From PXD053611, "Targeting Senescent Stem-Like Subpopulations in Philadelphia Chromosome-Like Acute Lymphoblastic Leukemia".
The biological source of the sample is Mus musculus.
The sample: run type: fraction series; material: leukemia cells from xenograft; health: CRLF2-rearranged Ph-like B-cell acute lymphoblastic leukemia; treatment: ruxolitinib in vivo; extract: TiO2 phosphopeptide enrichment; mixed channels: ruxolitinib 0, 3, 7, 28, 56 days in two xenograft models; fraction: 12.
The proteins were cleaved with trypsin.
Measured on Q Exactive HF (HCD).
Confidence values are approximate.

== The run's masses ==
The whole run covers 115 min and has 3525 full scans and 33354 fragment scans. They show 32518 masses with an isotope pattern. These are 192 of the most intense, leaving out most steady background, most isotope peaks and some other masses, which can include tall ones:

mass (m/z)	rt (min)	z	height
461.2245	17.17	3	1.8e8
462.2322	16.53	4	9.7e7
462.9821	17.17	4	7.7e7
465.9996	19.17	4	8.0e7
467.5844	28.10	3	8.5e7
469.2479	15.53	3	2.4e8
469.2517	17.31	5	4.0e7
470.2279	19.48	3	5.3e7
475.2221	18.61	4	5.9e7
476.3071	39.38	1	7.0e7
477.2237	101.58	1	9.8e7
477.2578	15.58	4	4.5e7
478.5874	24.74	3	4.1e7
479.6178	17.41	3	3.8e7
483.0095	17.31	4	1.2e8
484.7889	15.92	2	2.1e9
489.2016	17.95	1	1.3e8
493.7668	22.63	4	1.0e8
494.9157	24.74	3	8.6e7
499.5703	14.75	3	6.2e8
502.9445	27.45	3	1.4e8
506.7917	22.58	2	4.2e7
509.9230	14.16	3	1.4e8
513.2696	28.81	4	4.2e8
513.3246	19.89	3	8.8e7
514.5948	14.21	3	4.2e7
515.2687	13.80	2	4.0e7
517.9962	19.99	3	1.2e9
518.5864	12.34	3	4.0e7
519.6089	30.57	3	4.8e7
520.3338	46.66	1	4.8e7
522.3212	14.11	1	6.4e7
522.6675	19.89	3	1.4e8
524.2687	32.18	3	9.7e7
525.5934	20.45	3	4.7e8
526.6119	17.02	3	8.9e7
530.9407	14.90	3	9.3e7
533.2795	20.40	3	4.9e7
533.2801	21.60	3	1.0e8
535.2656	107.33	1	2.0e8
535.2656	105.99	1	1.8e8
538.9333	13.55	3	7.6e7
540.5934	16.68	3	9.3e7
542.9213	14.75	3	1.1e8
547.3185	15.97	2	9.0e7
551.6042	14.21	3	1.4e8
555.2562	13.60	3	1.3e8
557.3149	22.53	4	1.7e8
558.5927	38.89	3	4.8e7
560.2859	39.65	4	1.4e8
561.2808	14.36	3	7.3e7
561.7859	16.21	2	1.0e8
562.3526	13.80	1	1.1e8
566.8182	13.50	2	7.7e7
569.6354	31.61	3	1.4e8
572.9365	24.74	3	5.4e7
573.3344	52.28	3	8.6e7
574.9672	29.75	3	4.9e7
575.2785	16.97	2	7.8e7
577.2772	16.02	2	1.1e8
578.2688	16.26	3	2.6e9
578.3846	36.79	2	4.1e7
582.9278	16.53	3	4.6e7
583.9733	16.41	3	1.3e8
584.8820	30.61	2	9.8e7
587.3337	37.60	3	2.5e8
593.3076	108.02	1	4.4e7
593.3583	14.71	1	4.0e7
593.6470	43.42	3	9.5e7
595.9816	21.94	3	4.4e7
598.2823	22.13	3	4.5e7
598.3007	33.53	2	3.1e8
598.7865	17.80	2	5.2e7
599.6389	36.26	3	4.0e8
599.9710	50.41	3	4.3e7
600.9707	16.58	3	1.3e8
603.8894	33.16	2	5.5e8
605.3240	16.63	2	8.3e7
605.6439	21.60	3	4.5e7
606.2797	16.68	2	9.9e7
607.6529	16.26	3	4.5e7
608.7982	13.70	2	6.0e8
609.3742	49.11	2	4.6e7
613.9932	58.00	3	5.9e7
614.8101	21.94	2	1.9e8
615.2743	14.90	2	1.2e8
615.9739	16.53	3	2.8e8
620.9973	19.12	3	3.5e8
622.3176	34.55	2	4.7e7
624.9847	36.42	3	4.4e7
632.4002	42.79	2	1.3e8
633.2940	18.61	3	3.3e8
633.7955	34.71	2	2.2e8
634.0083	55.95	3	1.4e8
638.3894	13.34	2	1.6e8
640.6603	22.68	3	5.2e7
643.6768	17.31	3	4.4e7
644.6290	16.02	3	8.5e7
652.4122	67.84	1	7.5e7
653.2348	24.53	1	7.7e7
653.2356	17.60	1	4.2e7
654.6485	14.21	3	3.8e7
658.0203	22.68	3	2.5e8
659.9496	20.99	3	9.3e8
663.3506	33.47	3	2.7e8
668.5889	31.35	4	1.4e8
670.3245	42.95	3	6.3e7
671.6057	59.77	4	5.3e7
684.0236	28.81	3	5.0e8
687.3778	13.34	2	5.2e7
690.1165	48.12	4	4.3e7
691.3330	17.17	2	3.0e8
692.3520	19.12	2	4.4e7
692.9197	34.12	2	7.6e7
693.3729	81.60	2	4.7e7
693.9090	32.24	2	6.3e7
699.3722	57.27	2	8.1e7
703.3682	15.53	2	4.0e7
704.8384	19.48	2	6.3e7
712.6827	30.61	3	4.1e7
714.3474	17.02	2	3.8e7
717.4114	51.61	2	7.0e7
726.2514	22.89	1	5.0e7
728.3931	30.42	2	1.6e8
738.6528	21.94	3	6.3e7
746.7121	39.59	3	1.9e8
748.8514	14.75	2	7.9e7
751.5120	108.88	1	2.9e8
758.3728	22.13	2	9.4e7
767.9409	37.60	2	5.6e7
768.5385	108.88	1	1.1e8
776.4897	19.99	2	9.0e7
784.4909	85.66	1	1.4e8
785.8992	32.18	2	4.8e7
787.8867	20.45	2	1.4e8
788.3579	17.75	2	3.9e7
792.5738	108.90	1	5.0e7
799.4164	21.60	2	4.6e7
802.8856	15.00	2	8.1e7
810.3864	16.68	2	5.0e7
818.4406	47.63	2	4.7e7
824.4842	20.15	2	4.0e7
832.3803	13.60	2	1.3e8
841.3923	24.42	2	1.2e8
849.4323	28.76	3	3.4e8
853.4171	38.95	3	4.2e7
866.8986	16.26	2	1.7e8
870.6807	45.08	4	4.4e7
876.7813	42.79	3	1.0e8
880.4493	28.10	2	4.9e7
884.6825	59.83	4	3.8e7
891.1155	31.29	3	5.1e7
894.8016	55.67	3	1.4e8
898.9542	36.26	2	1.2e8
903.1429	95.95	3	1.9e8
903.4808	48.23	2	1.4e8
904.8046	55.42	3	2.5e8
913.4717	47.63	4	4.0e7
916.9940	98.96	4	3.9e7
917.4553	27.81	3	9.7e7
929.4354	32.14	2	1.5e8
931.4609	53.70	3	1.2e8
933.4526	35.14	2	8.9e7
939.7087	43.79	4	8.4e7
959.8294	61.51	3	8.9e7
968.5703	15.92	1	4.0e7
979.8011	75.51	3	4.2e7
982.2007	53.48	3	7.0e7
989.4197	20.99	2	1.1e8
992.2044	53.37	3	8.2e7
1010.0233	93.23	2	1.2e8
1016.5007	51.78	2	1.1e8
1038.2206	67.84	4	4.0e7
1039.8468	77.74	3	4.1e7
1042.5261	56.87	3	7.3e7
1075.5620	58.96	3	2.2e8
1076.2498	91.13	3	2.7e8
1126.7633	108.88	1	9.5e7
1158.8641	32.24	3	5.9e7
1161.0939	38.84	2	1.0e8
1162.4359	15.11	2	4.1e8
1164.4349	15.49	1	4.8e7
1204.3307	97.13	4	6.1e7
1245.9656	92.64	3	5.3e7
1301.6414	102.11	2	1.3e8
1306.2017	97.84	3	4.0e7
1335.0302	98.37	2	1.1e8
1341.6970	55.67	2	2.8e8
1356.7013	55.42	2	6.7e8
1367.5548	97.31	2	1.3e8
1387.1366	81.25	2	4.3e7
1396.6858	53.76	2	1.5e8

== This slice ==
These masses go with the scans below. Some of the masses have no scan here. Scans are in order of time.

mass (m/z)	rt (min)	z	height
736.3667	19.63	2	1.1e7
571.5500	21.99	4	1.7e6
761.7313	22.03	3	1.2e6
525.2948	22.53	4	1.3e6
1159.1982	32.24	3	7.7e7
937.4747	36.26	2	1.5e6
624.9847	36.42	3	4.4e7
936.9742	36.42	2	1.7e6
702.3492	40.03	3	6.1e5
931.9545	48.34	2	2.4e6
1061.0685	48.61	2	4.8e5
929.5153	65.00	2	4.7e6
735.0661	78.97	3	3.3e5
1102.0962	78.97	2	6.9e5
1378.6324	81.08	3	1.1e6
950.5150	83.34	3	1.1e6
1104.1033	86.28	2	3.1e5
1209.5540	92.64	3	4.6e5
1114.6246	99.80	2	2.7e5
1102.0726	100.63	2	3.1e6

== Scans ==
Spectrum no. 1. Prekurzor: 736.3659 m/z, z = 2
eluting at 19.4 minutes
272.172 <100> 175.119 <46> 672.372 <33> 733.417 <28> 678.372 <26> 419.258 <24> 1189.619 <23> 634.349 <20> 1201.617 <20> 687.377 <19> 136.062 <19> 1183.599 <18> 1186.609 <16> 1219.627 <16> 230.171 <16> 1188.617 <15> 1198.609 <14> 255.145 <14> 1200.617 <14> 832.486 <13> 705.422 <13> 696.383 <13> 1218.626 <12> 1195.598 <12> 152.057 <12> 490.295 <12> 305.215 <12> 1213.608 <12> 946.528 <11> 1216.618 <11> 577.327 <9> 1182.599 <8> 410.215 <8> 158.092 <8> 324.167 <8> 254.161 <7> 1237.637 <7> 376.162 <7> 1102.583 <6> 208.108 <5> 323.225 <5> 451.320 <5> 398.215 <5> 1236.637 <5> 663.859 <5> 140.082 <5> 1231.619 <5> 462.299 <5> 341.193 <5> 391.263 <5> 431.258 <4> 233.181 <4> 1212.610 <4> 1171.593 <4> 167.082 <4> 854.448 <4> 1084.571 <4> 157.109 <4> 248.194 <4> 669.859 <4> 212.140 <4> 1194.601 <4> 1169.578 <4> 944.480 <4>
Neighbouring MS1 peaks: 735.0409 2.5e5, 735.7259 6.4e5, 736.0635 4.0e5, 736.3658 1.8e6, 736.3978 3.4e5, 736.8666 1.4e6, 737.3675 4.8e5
Peaks accounted for: 157.109 [y(1)-H2O], 158.092 [y(1)-NH3], 175.119 [y(1)], 254.161 [y(2)-H2O], 255.145 [y(2)-NH3], 272.172 [y(2)], 305.215 [tag ion], 341.193 [y(3)-H3PO4], 391.263 [a(1)], 419.258 [b(1)], 462.299 [a(2)], 490.295 [b(2)], 577.327 [b(3)], 634.349 [b(4)], 687.377 [p-H3PO4++], 705.422 [a(5)], 733.417 [b(5)], 832.486 [b(6)], 946.528 [b(7)], 1102.583 [b(9)-H3PO4]
Likeliest peptide: [TMTpro]-NASGVVNSS[Phospho]PR
Certainty: secure

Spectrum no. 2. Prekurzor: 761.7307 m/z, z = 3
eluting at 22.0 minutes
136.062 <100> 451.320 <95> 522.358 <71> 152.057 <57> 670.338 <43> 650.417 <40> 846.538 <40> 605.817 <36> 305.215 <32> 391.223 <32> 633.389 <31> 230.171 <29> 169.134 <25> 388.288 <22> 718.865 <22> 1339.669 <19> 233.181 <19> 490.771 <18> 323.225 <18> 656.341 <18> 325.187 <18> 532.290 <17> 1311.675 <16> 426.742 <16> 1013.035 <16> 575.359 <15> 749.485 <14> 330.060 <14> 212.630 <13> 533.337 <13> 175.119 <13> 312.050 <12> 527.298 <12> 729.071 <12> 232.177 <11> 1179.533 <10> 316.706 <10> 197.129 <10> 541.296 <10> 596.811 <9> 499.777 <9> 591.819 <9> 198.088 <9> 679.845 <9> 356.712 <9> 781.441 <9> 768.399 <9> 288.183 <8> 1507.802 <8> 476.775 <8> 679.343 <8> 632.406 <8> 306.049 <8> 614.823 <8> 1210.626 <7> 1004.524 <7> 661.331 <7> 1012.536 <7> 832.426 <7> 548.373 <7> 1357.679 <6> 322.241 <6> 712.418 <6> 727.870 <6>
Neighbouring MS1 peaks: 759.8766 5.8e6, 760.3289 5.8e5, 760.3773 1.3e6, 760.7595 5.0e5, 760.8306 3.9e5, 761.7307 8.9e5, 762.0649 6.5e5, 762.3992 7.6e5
Peaks accounted for: 169.134 [int PV-CO], 197.129 [int PV], 288.183 [b(2)++], 305.215 [tag ion], 325.187 [int PVQ], 356.712 [b(3)++], 391.223 [b(4)-H3PO4++], 426.742 [b(5)-H3PO4++], 451.320 [y(1)], 490.771 [b(6)-H3PO4++], 522.358 [y(2)], 541.296 [b(7)-H3PO4++], 575.359 [b(2)], 605.817 [b(8)-H3PO4++], 632.406 [y(3)-H2O], 633.389 [y(3)-NH3], 650.417 [y(3)], 670.338 [b(9)-H3PO4++], 712.418 [b(3)], 718.865 [b(10)-H3PO4++], 729.071 [p-H3PO4+++], 749.485 [y(4)], 768.399 [b(11)-H3PO4++], 781.441 [b(4)-H3PO4], 832.426 [b(12)-H3PO4++], 846.538 [y(5)], 1210.626 [b(8)-H3PO4], 1339.669 [b(9)-H3PO4]
Likeliest peptide: [TMTpro]-NRHS[Phospho]AQTEEPVQAK[TMTpro]
Certainty: secure

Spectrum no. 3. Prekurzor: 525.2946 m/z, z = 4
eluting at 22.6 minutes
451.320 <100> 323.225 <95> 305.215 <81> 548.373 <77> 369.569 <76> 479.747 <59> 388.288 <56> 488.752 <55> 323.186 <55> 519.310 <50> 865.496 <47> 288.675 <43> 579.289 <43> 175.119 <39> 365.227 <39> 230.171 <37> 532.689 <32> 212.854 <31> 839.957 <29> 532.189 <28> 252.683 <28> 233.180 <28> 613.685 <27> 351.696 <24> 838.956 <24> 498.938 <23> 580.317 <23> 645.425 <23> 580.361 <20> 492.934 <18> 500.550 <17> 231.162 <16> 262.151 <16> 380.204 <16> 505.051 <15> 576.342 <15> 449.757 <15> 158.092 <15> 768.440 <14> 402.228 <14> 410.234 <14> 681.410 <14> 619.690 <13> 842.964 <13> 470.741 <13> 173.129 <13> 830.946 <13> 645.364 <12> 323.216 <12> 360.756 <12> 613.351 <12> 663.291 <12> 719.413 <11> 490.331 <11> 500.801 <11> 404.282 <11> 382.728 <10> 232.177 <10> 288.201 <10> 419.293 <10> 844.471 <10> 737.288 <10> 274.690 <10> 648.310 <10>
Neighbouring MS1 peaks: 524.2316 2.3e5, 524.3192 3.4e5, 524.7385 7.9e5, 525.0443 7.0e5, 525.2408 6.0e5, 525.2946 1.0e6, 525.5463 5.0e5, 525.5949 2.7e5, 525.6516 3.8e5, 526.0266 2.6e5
Peaks accounted for: 231.162 [b(1)++], 288.675 [b(2)++], 305.215 [tag ion], 323.186 [b(3)-H3PO4++], 351.696 [b(4)-H3PO4++], 451.320 [y(1)], 500.550 [p-H3PO4++++], 500.801 [p-H3PO4++++ M+1], 576.342 [b(2)], 580.361 [y(2)], 645.364 [b(3)-H3PO4], 681.410 [y(3)], 768.440 [y(4)], 865.496 [y(5)]
Likeliest peptide: [TMTpro]-RDS[Phospho]GK[TMTpro]PSTEK[TMTpro] with an M+1 precursor
Certainty: secure

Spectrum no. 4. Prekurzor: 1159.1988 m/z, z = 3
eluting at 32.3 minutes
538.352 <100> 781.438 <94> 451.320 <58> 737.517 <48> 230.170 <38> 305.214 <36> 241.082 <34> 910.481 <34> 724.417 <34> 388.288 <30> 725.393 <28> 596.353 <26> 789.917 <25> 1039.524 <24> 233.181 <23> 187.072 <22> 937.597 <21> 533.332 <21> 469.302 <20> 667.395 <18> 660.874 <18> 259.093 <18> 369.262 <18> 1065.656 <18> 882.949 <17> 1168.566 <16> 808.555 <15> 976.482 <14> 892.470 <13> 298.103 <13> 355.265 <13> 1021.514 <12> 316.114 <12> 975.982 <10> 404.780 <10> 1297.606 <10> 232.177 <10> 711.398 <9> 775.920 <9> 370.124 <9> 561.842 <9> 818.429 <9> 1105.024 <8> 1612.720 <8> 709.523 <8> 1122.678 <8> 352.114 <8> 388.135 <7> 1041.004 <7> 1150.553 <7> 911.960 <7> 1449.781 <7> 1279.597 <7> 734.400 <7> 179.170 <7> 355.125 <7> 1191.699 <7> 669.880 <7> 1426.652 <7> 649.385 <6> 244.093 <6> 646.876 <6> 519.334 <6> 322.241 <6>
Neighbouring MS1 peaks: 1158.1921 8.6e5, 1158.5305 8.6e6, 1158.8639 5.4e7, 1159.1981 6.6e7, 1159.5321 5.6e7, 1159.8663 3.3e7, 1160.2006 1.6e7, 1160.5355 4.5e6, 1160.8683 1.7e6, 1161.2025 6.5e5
Peaks accounted for: nothing assigned
Likeliest peptide: no peptide assigned

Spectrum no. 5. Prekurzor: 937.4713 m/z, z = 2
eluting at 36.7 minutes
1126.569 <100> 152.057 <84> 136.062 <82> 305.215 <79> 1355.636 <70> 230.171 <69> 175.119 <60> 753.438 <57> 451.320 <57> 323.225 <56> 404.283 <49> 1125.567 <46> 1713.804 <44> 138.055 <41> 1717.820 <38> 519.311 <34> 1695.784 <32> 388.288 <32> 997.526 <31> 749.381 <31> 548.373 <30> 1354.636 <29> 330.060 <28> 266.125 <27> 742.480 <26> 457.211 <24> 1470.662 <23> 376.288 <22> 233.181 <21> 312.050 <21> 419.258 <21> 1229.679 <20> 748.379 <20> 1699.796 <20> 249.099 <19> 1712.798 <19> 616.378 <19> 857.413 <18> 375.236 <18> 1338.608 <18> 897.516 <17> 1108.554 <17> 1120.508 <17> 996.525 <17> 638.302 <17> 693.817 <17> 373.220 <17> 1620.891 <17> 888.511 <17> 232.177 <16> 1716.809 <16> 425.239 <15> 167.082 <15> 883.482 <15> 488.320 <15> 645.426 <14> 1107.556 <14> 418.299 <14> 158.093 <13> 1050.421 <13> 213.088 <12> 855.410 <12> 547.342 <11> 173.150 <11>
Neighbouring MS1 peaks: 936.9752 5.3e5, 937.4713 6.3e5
Peaks accounted for: 158.093 [y(1)-NH3], 175.119 [y(1)], 305.215 [tag ion], 375.236 [y(3)], 376.288 [a(1)], 404.283 [b(1)], 488.320 [y(4)], 519.311 [b(2)], 616.378 [y(5)], 748.379 [b(4)], 749.381 [b(4) M+1], 753.438 [y(6)], 996.525 [y(8)], 997.526 [y(8) M+1], 1107.556 [y(9)-H2O], 1108.554 [y(9)-H2O M+1], 1120.508 [b(7)], 1125.567 [y(9)], 1126.569 [y(9) M+1], 1354.636 [y(11)], 1355.636 [y(11) M+1]
Likeliest peptide: [TMTpro]-VDNDENEHQLSLR with an M+1 precursor
Certainty: probable

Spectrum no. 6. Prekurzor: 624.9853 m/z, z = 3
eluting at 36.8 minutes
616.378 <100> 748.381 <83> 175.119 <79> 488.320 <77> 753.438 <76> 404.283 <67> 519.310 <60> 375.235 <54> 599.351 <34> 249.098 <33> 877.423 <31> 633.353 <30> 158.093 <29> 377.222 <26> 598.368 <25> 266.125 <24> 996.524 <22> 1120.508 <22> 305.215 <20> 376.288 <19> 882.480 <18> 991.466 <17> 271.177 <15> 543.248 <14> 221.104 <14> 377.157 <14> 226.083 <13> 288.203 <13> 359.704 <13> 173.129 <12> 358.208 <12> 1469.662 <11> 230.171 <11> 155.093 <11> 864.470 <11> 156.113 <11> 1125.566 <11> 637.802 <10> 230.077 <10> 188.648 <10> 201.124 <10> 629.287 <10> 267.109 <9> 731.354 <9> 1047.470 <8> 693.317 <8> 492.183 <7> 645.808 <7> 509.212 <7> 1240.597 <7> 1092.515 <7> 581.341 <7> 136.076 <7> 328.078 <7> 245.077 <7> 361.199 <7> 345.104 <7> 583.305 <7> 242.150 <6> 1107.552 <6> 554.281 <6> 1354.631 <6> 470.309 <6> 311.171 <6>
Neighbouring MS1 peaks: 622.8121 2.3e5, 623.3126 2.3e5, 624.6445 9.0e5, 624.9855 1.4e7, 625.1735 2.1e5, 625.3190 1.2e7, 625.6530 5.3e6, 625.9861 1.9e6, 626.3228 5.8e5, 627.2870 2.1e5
Peaks accounted for: 158.093 [y(1)-NH3], 173.129 [int LS-CO], 175.119 [y(1)], 201.124 [int LS], 230.077 [int DN], 242.150 [int QL], 245.077 [int DE], 249.098 [int EH-H2O], 266.125 [int HQ], 267.109 [int EH], 271.177 [y(2)-NH3], 288.203 [y(2)], 305.215 [tag ion], 345.104 [int DND], 358.208 [y(3)-NH3], 375.235 [y(3)], 376.288 [a(1)], 377.222 [y(6)++], 404.283 [b(1)], 470.309 [y(4)-H2O], 488.320 [y(4)], 509.212 [int NEHQ], 519.310 [b(2)], 554.281 [y(9)-H2O++], 598.368 [y(5)-H2O], 599.351 [y(5)-NH3], 616.378 [y(5)], 629.287 [b(8)++], 633.353 [b(3)], 693.317 [b(9)++], 731.354 [b(4)-NH3], 748.381 [b(4)], 753.438 [y(6)], 864.470 [y(7)-H2O], 877.423 [b(5)], 882.480 [y(7)], 991.466 [b(6)], 996.524 [y(8)], 1092.515 [a(7)], 1107.552 [y(9)-H2O], 1120.508 [b(7)], 1125.566 [y(9)], 1240.597 [y(10)], 1354.631 [y(11)], 1469.662 [y(12)]
Likeliest peptide: [TMTpro]-VDNDENEHQLSLR
Certainty: secure

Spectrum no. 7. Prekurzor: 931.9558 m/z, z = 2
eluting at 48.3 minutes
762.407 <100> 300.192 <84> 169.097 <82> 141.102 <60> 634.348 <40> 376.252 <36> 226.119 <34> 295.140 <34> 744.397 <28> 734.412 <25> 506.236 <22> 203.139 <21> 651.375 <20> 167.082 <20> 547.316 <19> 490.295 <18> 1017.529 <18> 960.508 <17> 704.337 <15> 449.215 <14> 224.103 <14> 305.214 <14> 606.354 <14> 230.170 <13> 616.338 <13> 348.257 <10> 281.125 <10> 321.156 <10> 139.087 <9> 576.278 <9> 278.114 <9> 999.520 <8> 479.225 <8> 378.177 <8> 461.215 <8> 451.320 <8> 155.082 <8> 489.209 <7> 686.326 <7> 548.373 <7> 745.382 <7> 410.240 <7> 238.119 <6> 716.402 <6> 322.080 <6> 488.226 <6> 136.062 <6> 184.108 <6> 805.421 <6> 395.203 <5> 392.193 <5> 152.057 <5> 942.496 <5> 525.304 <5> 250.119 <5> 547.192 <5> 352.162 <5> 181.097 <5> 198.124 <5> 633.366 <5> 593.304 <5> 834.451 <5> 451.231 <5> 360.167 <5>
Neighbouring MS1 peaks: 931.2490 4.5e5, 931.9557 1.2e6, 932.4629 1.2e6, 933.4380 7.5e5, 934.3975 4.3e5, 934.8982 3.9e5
Peaks accounted for: 141.102 [int PA-CO], 155.082 [int GP], 169.097 [int PA], 198.124 [int QP-CO], 203.139 [y(2)], 226.119 [int QP], 300.192 [y(3)], 305.214 [tag ion], 322.080 [int PGS[Phospho]], 348.257 [a(1)], 376.252 [b(1)], 410.240 [y(4)-H2O], 490.295 [b(2)], 525.304 [y(5)], 547.192 [int PGS[Phospho]PQ], 547.316 [b(3)], 606.354 [a(4)], 616.338 [b(4)-H2O], 634.348 [b(4)], 734.412 [a(5)], 744.397 [b(5)-H2O], 745.382 [b(5)-NH3], 762.407 [b(5)], 805.421 [y(9)-H3PO4], 942.496 [b(7)-H2O], 960.508 [b(7)], 999.520 [b(8)-H2O], 1017.529 [b(8)]
Likeliest peptide: [TMTpro]-ANGSQPTGPGS[Phospho]PQPAL
Certainty: secure

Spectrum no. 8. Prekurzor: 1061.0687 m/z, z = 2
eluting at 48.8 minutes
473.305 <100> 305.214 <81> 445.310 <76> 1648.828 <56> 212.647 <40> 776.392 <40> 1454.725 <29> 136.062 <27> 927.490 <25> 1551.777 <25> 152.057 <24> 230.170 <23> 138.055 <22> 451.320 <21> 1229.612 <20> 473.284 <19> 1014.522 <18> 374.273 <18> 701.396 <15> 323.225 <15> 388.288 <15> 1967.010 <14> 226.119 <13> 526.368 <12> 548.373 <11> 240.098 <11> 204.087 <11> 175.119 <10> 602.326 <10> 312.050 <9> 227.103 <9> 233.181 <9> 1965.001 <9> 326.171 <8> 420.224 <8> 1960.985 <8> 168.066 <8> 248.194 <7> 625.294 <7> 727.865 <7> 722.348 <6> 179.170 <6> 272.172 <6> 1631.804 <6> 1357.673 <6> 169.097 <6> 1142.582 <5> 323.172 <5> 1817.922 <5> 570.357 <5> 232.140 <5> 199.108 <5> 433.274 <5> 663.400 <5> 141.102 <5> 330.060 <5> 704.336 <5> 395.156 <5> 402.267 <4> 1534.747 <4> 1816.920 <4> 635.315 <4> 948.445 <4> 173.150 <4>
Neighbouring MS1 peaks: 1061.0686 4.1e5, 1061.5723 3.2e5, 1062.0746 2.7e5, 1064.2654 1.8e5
Peaks accounted for: 141.102 [int AP-CO], 169.097 [int AP], 175.119 [y(1)], 199.108 [int PE-CO], 226.119 [int PQ], 227.103 [int PE], 232.140 [y(2)], 305.214 [tag ion], 323.172 [int PPQ], 326.171 [int PEV], 374.273 [a(1)], 402.267 [b(1)], 420.224 [int PPPQ], 445.310 [a(2)], 473.284 [y(4)], 473.305 [b(2)], 570.357 [b(3)], 602.326 [y(5)], 625.294 [int PPQSQS], 635.315 [int PPPQSQ], 701.396 [y(6)], 727.865 [y(13)++], 776.392 [y(14)++], 927.490 [y(8)], 1014.522 [y(9)], 1142.582 [y(10)], 1229.612 [y(11)], 1357.673 [y(12)], 1454.725 [y(13)], 1534.747 [y(14)-NH3], 1551.777 [y(14)]
Likeliest peptide: [TMTpro]-PAPPPQSQSPEVEQLGR
Certainty: secure

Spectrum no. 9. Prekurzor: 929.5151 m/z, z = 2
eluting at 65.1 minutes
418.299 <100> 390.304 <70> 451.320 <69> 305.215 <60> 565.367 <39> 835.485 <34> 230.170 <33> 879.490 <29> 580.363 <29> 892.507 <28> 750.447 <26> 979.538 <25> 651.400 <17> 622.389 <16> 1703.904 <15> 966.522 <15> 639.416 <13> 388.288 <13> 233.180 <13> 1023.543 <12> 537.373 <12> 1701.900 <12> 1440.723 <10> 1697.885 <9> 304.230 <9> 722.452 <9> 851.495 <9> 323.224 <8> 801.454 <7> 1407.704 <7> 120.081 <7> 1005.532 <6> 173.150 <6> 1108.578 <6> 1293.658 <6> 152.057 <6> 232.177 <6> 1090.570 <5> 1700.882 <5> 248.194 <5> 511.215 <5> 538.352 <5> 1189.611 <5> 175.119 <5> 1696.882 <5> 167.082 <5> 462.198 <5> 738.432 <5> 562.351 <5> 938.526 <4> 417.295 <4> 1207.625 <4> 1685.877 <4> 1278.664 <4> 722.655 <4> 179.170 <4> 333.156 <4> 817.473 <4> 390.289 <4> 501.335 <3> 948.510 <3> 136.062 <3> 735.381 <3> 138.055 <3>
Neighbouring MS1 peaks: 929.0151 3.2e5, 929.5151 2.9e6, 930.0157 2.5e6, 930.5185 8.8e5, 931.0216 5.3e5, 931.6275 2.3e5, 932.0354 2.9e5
Peaks accounted for: 120.081 [immonium F], 305.215 [tag ion], 333.156 [int FGQ], 390.304 [a(1)], 418.299 [b(1)], 451.320 [y(1)], 462.198 [int FGQE], 537.373 [a(2)], 562.351 [y(2)-H2O], 565.367 [b(2)], 580.363 [y(2)], 622.389 [b(3)], 651.400 [y(3)], 722.452 [a(4)], 738.432 [y(4)], 750.447 [b(4)], 817.473 [y(5)-H2O], 835.485 [y(5)], 851.495 [a(5)], 879.490 [b(5)], 892.507 [y(6)], 938.526 [a(6)], 948.510 [b(6)-H2O], 966.522 [b(6)], 979.538 [y(7)], 1005.532 [b(7)-H2O], 1023.543 [b(7)], 1090.570 [y(8)-H2O], 1108.578 [y(8)], 1189.611 [b(9)-H2O], 1207.625 [b(9)], 1278.664 [b(10)], 1293.658 [y(10)], 1407.704 [b(11)], 1440.723 [y(11)]
Likeliest peptide: [TMTpro]-LFGQESGPSAEK[TMTpro]
Certainty: secure

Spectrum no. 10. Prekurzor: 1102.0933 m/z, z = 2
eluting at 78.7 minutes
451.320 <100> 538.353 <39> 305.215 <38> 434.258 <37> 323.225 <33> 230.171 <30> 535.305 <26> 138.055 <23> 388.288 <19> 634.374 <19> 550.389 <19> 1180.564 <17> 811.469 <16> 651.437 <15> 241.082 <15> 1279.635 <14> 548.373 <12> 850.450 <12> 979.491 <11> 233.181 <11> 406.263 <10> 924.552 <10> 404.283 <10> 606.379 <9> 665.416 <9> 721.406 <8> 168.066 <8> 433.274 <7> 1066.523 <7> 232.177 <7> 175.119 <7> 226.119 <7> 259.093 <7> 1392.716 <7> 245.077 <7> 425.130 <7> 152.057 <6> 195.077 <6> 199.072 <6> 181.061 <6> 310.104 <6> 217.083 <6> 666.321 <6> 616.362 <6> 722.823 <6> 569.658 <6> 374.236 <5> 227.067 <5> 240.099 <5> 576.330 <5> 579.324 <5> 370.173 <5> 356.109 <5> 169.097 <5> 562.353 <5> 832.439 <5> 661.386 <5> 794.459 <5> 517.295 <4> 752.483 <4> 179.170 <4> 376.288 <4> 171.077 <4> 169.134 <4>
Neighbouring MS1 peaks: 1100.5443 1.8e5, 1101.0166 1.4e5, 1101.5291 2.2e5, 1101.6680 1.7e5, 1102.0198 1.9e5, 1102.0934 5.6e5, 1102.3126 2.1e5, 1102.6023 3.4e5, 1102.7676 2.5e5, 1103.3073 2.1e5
Peaks accounted for: 199.072 [int SE-H2O], 217.083 [int SE], 241.082 [int EE-H2O], 259.093 [int EE], 305.215 [tag ion], 406.263 [a(1)], 434.258 [b(1)], 451.320 [y(1)], 517.295 [b(2)-H2O], 535.305 [b(2)], 538.353 [y(2)], 606.379 [a(3)], 616.362 [b(3)-H2O], 634.374 [b(3)], 651.437 [y(3)], 721.406 [b(4)], 811.469 [y(4)], 832.439 [b(5)-H2O], 850.450 [b(5)], 924.552 [y(5)], 979.491 [b(6)], 1066.523 [b(7)], 1180.564 [b(8)], 1279.635 [b(9)], 1392.716 [b(10)]
Likeliest peptide: [TMTpro]-ETVSEESNVLC[Carbamidomethyl]LSK[TMTpro]
Certainty: secure

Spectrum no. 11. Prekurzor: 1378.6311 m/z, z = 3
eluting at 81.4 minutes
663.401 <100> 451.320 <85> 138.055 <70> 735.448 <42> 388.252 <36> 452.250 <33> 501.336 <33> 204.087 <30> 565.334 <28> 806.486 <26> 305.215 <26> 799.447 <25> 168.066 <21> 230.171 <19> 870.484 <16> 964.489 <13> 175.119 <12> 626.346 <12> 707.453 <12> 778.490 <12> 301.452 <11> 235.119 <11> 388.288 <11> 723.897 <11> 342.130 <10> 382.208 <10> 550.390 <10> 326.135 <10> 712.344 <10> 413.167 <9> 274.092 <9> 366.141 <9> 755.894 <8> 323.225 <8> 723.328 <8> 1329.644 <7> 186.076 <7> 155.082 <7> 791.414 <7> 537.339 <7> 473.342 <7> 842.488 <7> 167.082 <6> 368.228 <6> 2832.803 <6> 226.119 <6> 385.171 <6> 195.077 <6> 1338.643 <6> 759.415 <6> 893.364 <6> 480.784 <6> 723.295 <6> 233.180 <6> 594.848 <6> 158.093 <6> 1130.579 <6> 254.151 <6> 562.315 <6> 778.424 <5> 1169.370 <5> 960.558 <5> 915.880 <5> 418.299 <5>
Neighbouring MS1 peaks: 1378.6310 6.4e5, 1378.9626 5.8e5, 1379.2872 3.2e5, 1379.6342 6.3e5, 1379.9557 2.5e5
Peaks accounted for: 226.119 [int APG], 254.151 [int PGV], 305.215 [tag ion], 342.130 [int PED], 382.208 [int PGVQ], 413.167 [int PEDA], 451.320 [y(1)], 452.250 [b(1)], 501.336 [b(2)-CH4SO], 537.339 [a(2)], 562.315 [b(8)++], 565.334 [b(2)], 626.346 [b(9)++], 663.401 [y(3)], 735.448 [b(4)-CH4SO], 755.894 [b(11)++], 778.424 [y(4)], 791.414 [b(12)++], 799.447 [b(4)], 806.486 [b(5)-CH4SO], 842.488 [a(5)], 870.484 [b(5)], 915.880 [y(14)-H3PO4++], 960.558 [b(7)-CH4SO], 964.489 [y(6)]
Likeliest peptide: [TMTpro]-M[Oxidation]LPHAPGVQMQAIPEDAVHEDS[Phospho]GDEDGEDPDK[TMTpro]
Certainty: probable

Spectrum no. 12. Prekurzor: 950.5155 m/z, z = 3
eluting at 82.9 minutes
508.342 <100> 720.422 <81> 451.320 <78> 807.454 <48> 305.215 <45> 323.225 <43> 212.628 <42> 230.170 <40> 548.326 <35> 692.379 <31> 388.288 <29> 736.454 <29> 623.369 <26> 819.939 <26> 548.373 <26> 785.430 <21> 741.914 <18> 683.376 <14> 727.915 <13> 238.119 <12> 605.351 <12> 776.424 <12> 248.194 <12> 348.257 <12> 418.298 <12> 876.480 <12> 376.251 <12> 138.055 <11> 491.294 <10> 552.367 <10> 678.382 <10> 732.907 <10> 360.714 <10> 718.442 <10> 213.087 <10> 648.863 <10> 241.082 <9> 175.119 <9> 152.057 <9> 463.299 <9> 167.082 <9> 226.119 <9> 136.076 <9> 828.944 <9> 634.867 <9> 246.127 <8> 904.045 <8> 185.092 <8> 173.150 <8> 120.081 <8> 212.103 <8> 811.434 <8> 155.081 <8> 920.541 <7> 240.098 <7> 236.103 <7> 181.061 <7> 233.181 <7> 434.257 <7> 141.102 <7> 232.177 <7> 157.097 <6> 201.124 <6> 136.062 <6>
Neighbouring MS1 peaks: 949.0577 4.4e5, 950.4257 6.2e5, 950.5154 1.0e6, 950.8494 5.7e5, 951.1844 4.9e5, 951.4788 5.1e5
Peaks accounted for: 157.097 [int SP-CO], 167.082 [int SP-H2O], 185.092 [int SP], 201.124 [int SL], 213.087 [int PD], 305.215 [tag ion], 360.714 [y(4)++], 451.320 [y(1)], 463.299 [a(1)], 491.294 [b(1)], 508.342 [y(2)], 548.326 [b(4)++], 605.351 [b(5)++], 623.369 [y(3)], 648.863 [b(6)++], 683.376 [b(7)-H2O++], 692.379 [b(7)++], 720.422 [y(4)], 732.907 [b(8)-H2O++], 741.914 [b(8)++], 776.424 [b(9)-H2O++], 785.430 [b(9)++], 807.454 [y(5)], 819.939 [b(10)-H2O++], 828.944 [b(10)++], 876.480 [b(11)-H2O++], 920.541 [y(6)]
Likeliest peptide: [TMTpro]-WK[TMTpro]GDNSSVSSLC[Carbamidomethyl]ISPDGK[TMTpro]
Certainty: secure

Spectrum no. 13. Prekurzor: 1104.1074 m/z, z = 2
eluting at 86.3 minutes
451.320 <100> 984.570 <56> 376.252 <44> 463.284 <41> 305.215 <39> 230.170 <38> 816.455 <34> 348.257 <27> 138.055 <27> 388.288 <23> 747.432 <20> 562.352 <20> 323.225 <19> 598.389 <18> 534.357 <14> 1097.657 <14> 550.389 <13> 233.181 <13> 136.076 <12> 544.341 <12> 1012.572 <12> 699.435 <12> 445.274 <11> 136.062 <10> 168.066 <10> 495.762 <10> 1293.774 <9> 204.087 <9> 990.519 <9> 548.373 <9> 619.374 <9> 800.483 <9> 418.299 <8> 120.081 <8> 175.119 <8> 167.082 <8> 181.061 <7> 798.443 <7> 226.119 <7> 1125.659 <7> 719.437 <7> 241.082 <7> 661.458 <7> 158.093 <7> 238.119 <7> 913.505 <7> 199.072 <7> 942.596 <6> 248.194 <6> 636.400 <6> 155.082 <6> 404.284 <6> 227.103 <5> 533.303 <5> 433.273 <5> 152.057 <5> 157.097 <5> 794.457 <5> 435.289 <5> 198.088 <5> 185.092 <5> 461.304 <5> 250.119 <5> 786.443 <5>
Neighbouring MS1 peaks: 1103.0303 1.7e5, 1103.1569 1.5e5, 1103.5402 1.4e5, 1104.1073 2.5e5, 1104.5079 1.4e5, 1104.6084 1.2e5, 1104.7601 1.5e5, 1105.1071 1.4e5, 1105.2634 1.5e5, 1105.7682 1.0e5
Peaks accounted for: 120.081 [immonium F], 157.097 [int VG], 167.082 [int PS-H2O], 185.092 [int PS], 305.215 [tag ion], 348.257 [a(1)], 376.252 [b(1)], 435.289 [a(2)], 445.274 [b(2)-H2O], 451.320 [y(1)], 463.284 [b(2)], 534.357 [a(3)], 544.341 [b(3)-H2O], 562.352 [b(3)], 598.389 [y(2)], 619.374 [b(4)], 699.435 [y(3)], 719.437 [a(5)], 747.432 [b(5)], 800.483 [y(4)], 816.455 [b(6)-H3PO4], 913.505 [b(7)-H3PO4], 984.570 [y(6)], 1012.572 [b(8)-H3PO4], 1097.657 [y(7)], 1125.659 [b(9)-H3PO4], 1293.774 [y(9)]
Likeliest peptide: [TMTpro]-ASVGQS[Phospho]PVLPSTTFK[TMTpro]
Certainty: secure

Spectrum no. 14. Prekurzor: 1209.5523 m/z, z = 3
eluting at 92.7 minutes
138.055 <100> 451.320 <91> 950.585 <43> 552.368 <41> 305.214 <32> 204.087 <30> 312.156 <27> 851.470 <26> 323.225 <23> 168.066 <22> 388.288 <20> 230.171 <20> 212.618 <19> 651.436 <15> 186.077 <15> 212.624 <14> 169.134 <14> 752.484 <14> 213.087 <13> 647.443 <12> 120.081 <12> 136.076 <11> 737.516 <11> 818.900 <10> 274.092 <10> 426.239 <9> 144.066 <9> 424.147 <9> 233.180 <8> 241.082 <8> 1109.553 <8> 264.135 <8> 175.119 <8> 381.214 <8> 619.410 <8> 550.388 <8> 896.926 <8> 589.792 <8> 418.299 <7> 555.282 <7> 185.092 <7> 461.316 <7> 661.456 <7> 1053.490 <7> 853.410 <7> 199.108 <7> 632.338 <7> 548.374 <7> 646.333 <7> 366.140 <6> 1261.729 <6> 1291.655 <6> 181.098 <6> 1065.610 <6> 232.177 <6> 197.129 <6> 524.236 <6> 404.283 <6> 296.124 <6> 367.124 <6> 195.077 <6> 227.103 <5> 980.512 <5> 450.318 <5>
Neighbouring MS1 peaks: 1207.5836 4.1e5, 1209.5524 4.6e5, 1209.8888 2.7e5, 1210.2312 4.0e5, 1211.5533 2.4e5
Peaks accounted for: 120.081 [immonium F], 305.214 [tag ion], 426.239 [b(4)++], 451.320 [y(1)], 461.316 [b(1)], 552.368 [y(2)], 555.282 [b(6)++], 589.792 [b(7)-H3PO4++], 646.333 [b(8)-H3PO4++], 651.436 [y(3)], 752.484 [y(4)], 851.470 [b(4)], 950.585 [y(6)], 980.512 [b(5)], 1065.610 [y(7)], 1109.553 [b(6)], 1291.655 [b(8)-H3PO4]
Likeliest peptide: [TMTpro]-RQFDEES[Phospho]LES[Phospho]FSSMPDPIDPTTVTK[TMTpro] with an M+2 precursor
Certainty: outside chance
Other candidates: [TMTpro]-RQFDEES[Phospho]LESFSS[Phospho]MPDPIDPTTVTK[TMTpro] with an M+2 precursor, outside chance; [TMTpro]-RQFDEES[Phospho]LESFS[Phospho]SMPDPIDPTTVTK[TMTpro] with an M+2 precursor, outside chance
The doubt is over which residue is modified.

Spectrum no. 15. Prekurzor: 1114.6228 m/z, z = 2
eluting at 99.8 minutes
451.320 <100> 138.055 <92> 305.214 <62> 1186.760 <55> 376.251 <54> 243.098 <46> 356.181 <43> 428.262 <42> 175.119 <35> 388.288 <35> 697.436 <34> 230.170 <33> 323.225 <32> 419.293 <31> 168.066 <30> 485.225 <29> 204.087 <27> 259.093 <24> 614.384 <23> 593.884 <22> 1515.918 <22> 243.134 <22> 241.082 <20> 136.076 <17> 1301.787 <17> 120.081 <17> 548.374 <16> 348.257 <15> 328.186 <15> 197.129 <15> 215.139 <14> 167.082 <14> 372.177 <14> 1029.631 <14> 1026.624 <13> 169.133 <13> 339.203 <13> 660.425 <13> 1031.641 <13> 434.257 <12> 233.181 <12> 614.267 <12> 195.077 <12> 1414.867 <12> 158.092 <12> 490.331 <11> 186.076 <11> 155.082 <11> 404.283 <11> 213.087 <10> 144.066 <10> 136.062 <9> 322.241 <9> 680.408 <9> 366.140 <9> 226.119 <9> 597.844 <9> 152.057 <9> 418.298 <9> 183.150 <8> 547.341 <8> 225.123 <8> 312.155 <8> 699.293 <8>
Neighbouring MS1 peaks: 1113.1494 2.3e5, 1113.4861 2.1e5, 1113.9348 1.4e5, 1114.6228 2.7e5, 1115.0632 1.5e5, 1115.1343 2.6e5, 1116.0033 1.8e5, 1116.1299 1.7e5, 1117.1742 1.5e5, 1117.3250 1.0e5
Peaks accounted for: 158.092 [y(1)-NH3], 175.119 [y(1)], 243.098 [b(2)], 305.214 [tag ion], 328.186 [a(3)], 339.203 [int PLQ], 356.181 [b(3)], 372.177 [int ELE], 485.225 [b(4)], 593.884 [y(8)++], 614.267 [b(5)], 680.408 [y(6)-NH3], 697.436 [y(6)], 1186.760 [y(8)], 1301.787 [y(9)], 1414.867 [y(10)], 1515.918 [y(11)]
Likeliest peptide: [Acetyl]-AELEEVTLDGK[TMTpro]PLQALR
Certainty: probable

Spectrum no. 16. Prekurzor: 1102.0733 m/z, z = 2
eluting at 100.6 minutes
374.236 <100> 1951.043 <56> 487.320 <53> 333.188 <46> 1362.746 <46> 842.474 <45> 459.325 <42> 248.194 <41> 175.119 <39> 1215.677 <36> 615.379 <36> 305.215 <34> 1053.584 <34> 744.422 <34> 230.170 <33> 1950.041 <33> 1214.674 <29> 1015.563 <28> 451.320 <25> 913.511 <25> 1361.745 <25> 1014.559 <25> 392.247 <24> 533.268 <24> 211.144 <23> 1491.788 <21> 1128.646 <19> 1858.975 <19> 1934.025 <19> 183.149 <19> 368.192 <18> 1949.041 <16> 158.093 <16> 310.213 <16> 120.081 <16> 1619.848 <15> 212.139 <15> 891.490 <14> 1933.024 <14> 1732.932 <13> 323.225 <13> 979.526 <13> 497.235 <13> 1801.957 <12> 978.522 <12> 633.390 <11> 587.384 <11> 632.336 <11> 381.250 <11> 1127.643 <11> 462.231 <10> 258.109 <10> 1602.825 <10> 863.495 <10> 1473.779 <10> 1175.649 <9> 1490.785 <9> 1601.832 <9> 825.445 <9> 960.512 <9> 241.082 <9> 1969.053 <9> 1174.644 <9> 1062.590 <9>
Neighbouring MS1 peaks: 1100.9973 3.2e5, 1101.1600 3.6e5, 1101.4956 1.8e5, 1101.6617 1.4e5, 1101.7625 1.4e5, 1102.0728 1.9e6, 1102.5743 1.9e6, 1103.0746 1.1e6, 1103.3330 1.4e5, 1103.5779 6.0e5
Peaks accounted for: 120.081 [immonium F], 158.093 [y(1)-NH3], 175.119 [y(1)], 305.215 [tag ion], 310.213 [int PLV], 333.188 [y(3)], 381.250 [int APLV], 462.231 [y(4)], 487.320 [b(2)-H3PO4], 533.268 [y(5)], 615.379 [b(3)-H3PO4], 632.336 [y(6)], 744.422 [b(4)-H3PO4], 825.445 [y(8)-NH3], 842.474 [y(8)], 891.490 [b(5)-H3PO4], 913.511 [y(9)], 978.522 [b(6)-H3PO4], 979.526 [b(6)-H3PO4 M+1], 1014.559 [y(10)], 1015.563 [y(10) M+1], 1127.643 [y(11)], 1214.674 [y(12)], 1215.677 [y(12) M+1], 1361.745 [y(13)], 1490.785 [y(14)], 1601.832 [y(15)-NH3], 1602.825 [y(15)-NH3 M+1]
Likeliest peptide: [TMTpro]-S[Phospho]IQEFSLTAPLVAESAR
Certainty: secure

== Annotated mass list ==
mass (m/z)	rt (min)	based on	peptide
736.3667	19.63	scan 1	[TMTpro]-NASGVVNSS[Phospho]PR
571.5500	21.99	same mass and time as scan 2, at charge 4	[TMTpro]-NRHS[Phospho]AQTEEPVQAK[TMTpro]
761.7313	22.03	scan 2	[TMTpro]-NRHS[Phospho]AQTEEPVQAK[TMTpro]
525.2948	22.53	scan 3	[TMTpro]-RDS[Phospho]GK[TMTpro]PSTEK[TMTpro] with an M+1 precursor
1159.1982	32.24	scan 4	unknown
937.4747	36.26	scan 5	[TMTpro]-VDNDENEHQLSLR with an M+1 precursor
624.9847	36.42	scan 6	[TMTpro]-VDNDENEHQLSLR
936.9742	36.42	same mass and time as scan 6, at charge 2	[TMTpro]-VDNDENEHQLSLR
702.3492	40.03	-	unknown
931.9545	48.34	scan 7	[TMTpro]-ANGSQPTGPGS[Phospho]PQPAL
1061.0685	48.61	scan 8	[TMTpro]-PAPPPQSQSPEVEQLGR
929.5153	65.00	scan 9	[TMTpro]-LFGQESGPSAEK[TMTpro]
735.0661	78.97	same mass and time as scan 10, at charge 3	[TMTpro]-ETVSEESNVLC[Carbamidomethyl]LSK[TMTpro]
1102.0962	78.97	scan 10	[TMTpro]-ETVSEESNVLC[Carbamidomethyl]LSK[TMTpro]
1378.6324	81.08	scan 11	[TMTpro]-M[Oxidation]LPHAPGVQMQAIPEDAVHEDS[Phospho]GDEDGEDPDK[TMTpro]
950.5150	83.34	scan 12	[TMTpro]-WK[TMTpro]GDNSSVSSLC[Carbamidomethyl]ISPDGK[TMTpro]
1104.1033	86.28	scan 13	[TMTpro]-ASVGQS[Phospho]PVLPSTTFK[TMTpro]
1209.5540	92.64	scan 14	[TMTpro]-RQFDEES[Phospho]LES[Phospho]FSSMPDPIDPTTVTK[TMTpro] with an M+2 precursor (site uncertain)
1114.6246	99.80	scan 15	[Acetyl]-AELEEVTLDGK[TMTpro]PLQALR
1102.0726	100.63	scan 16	[TMTpro]-S[Phospho]IQEFSLTAPLVAESAR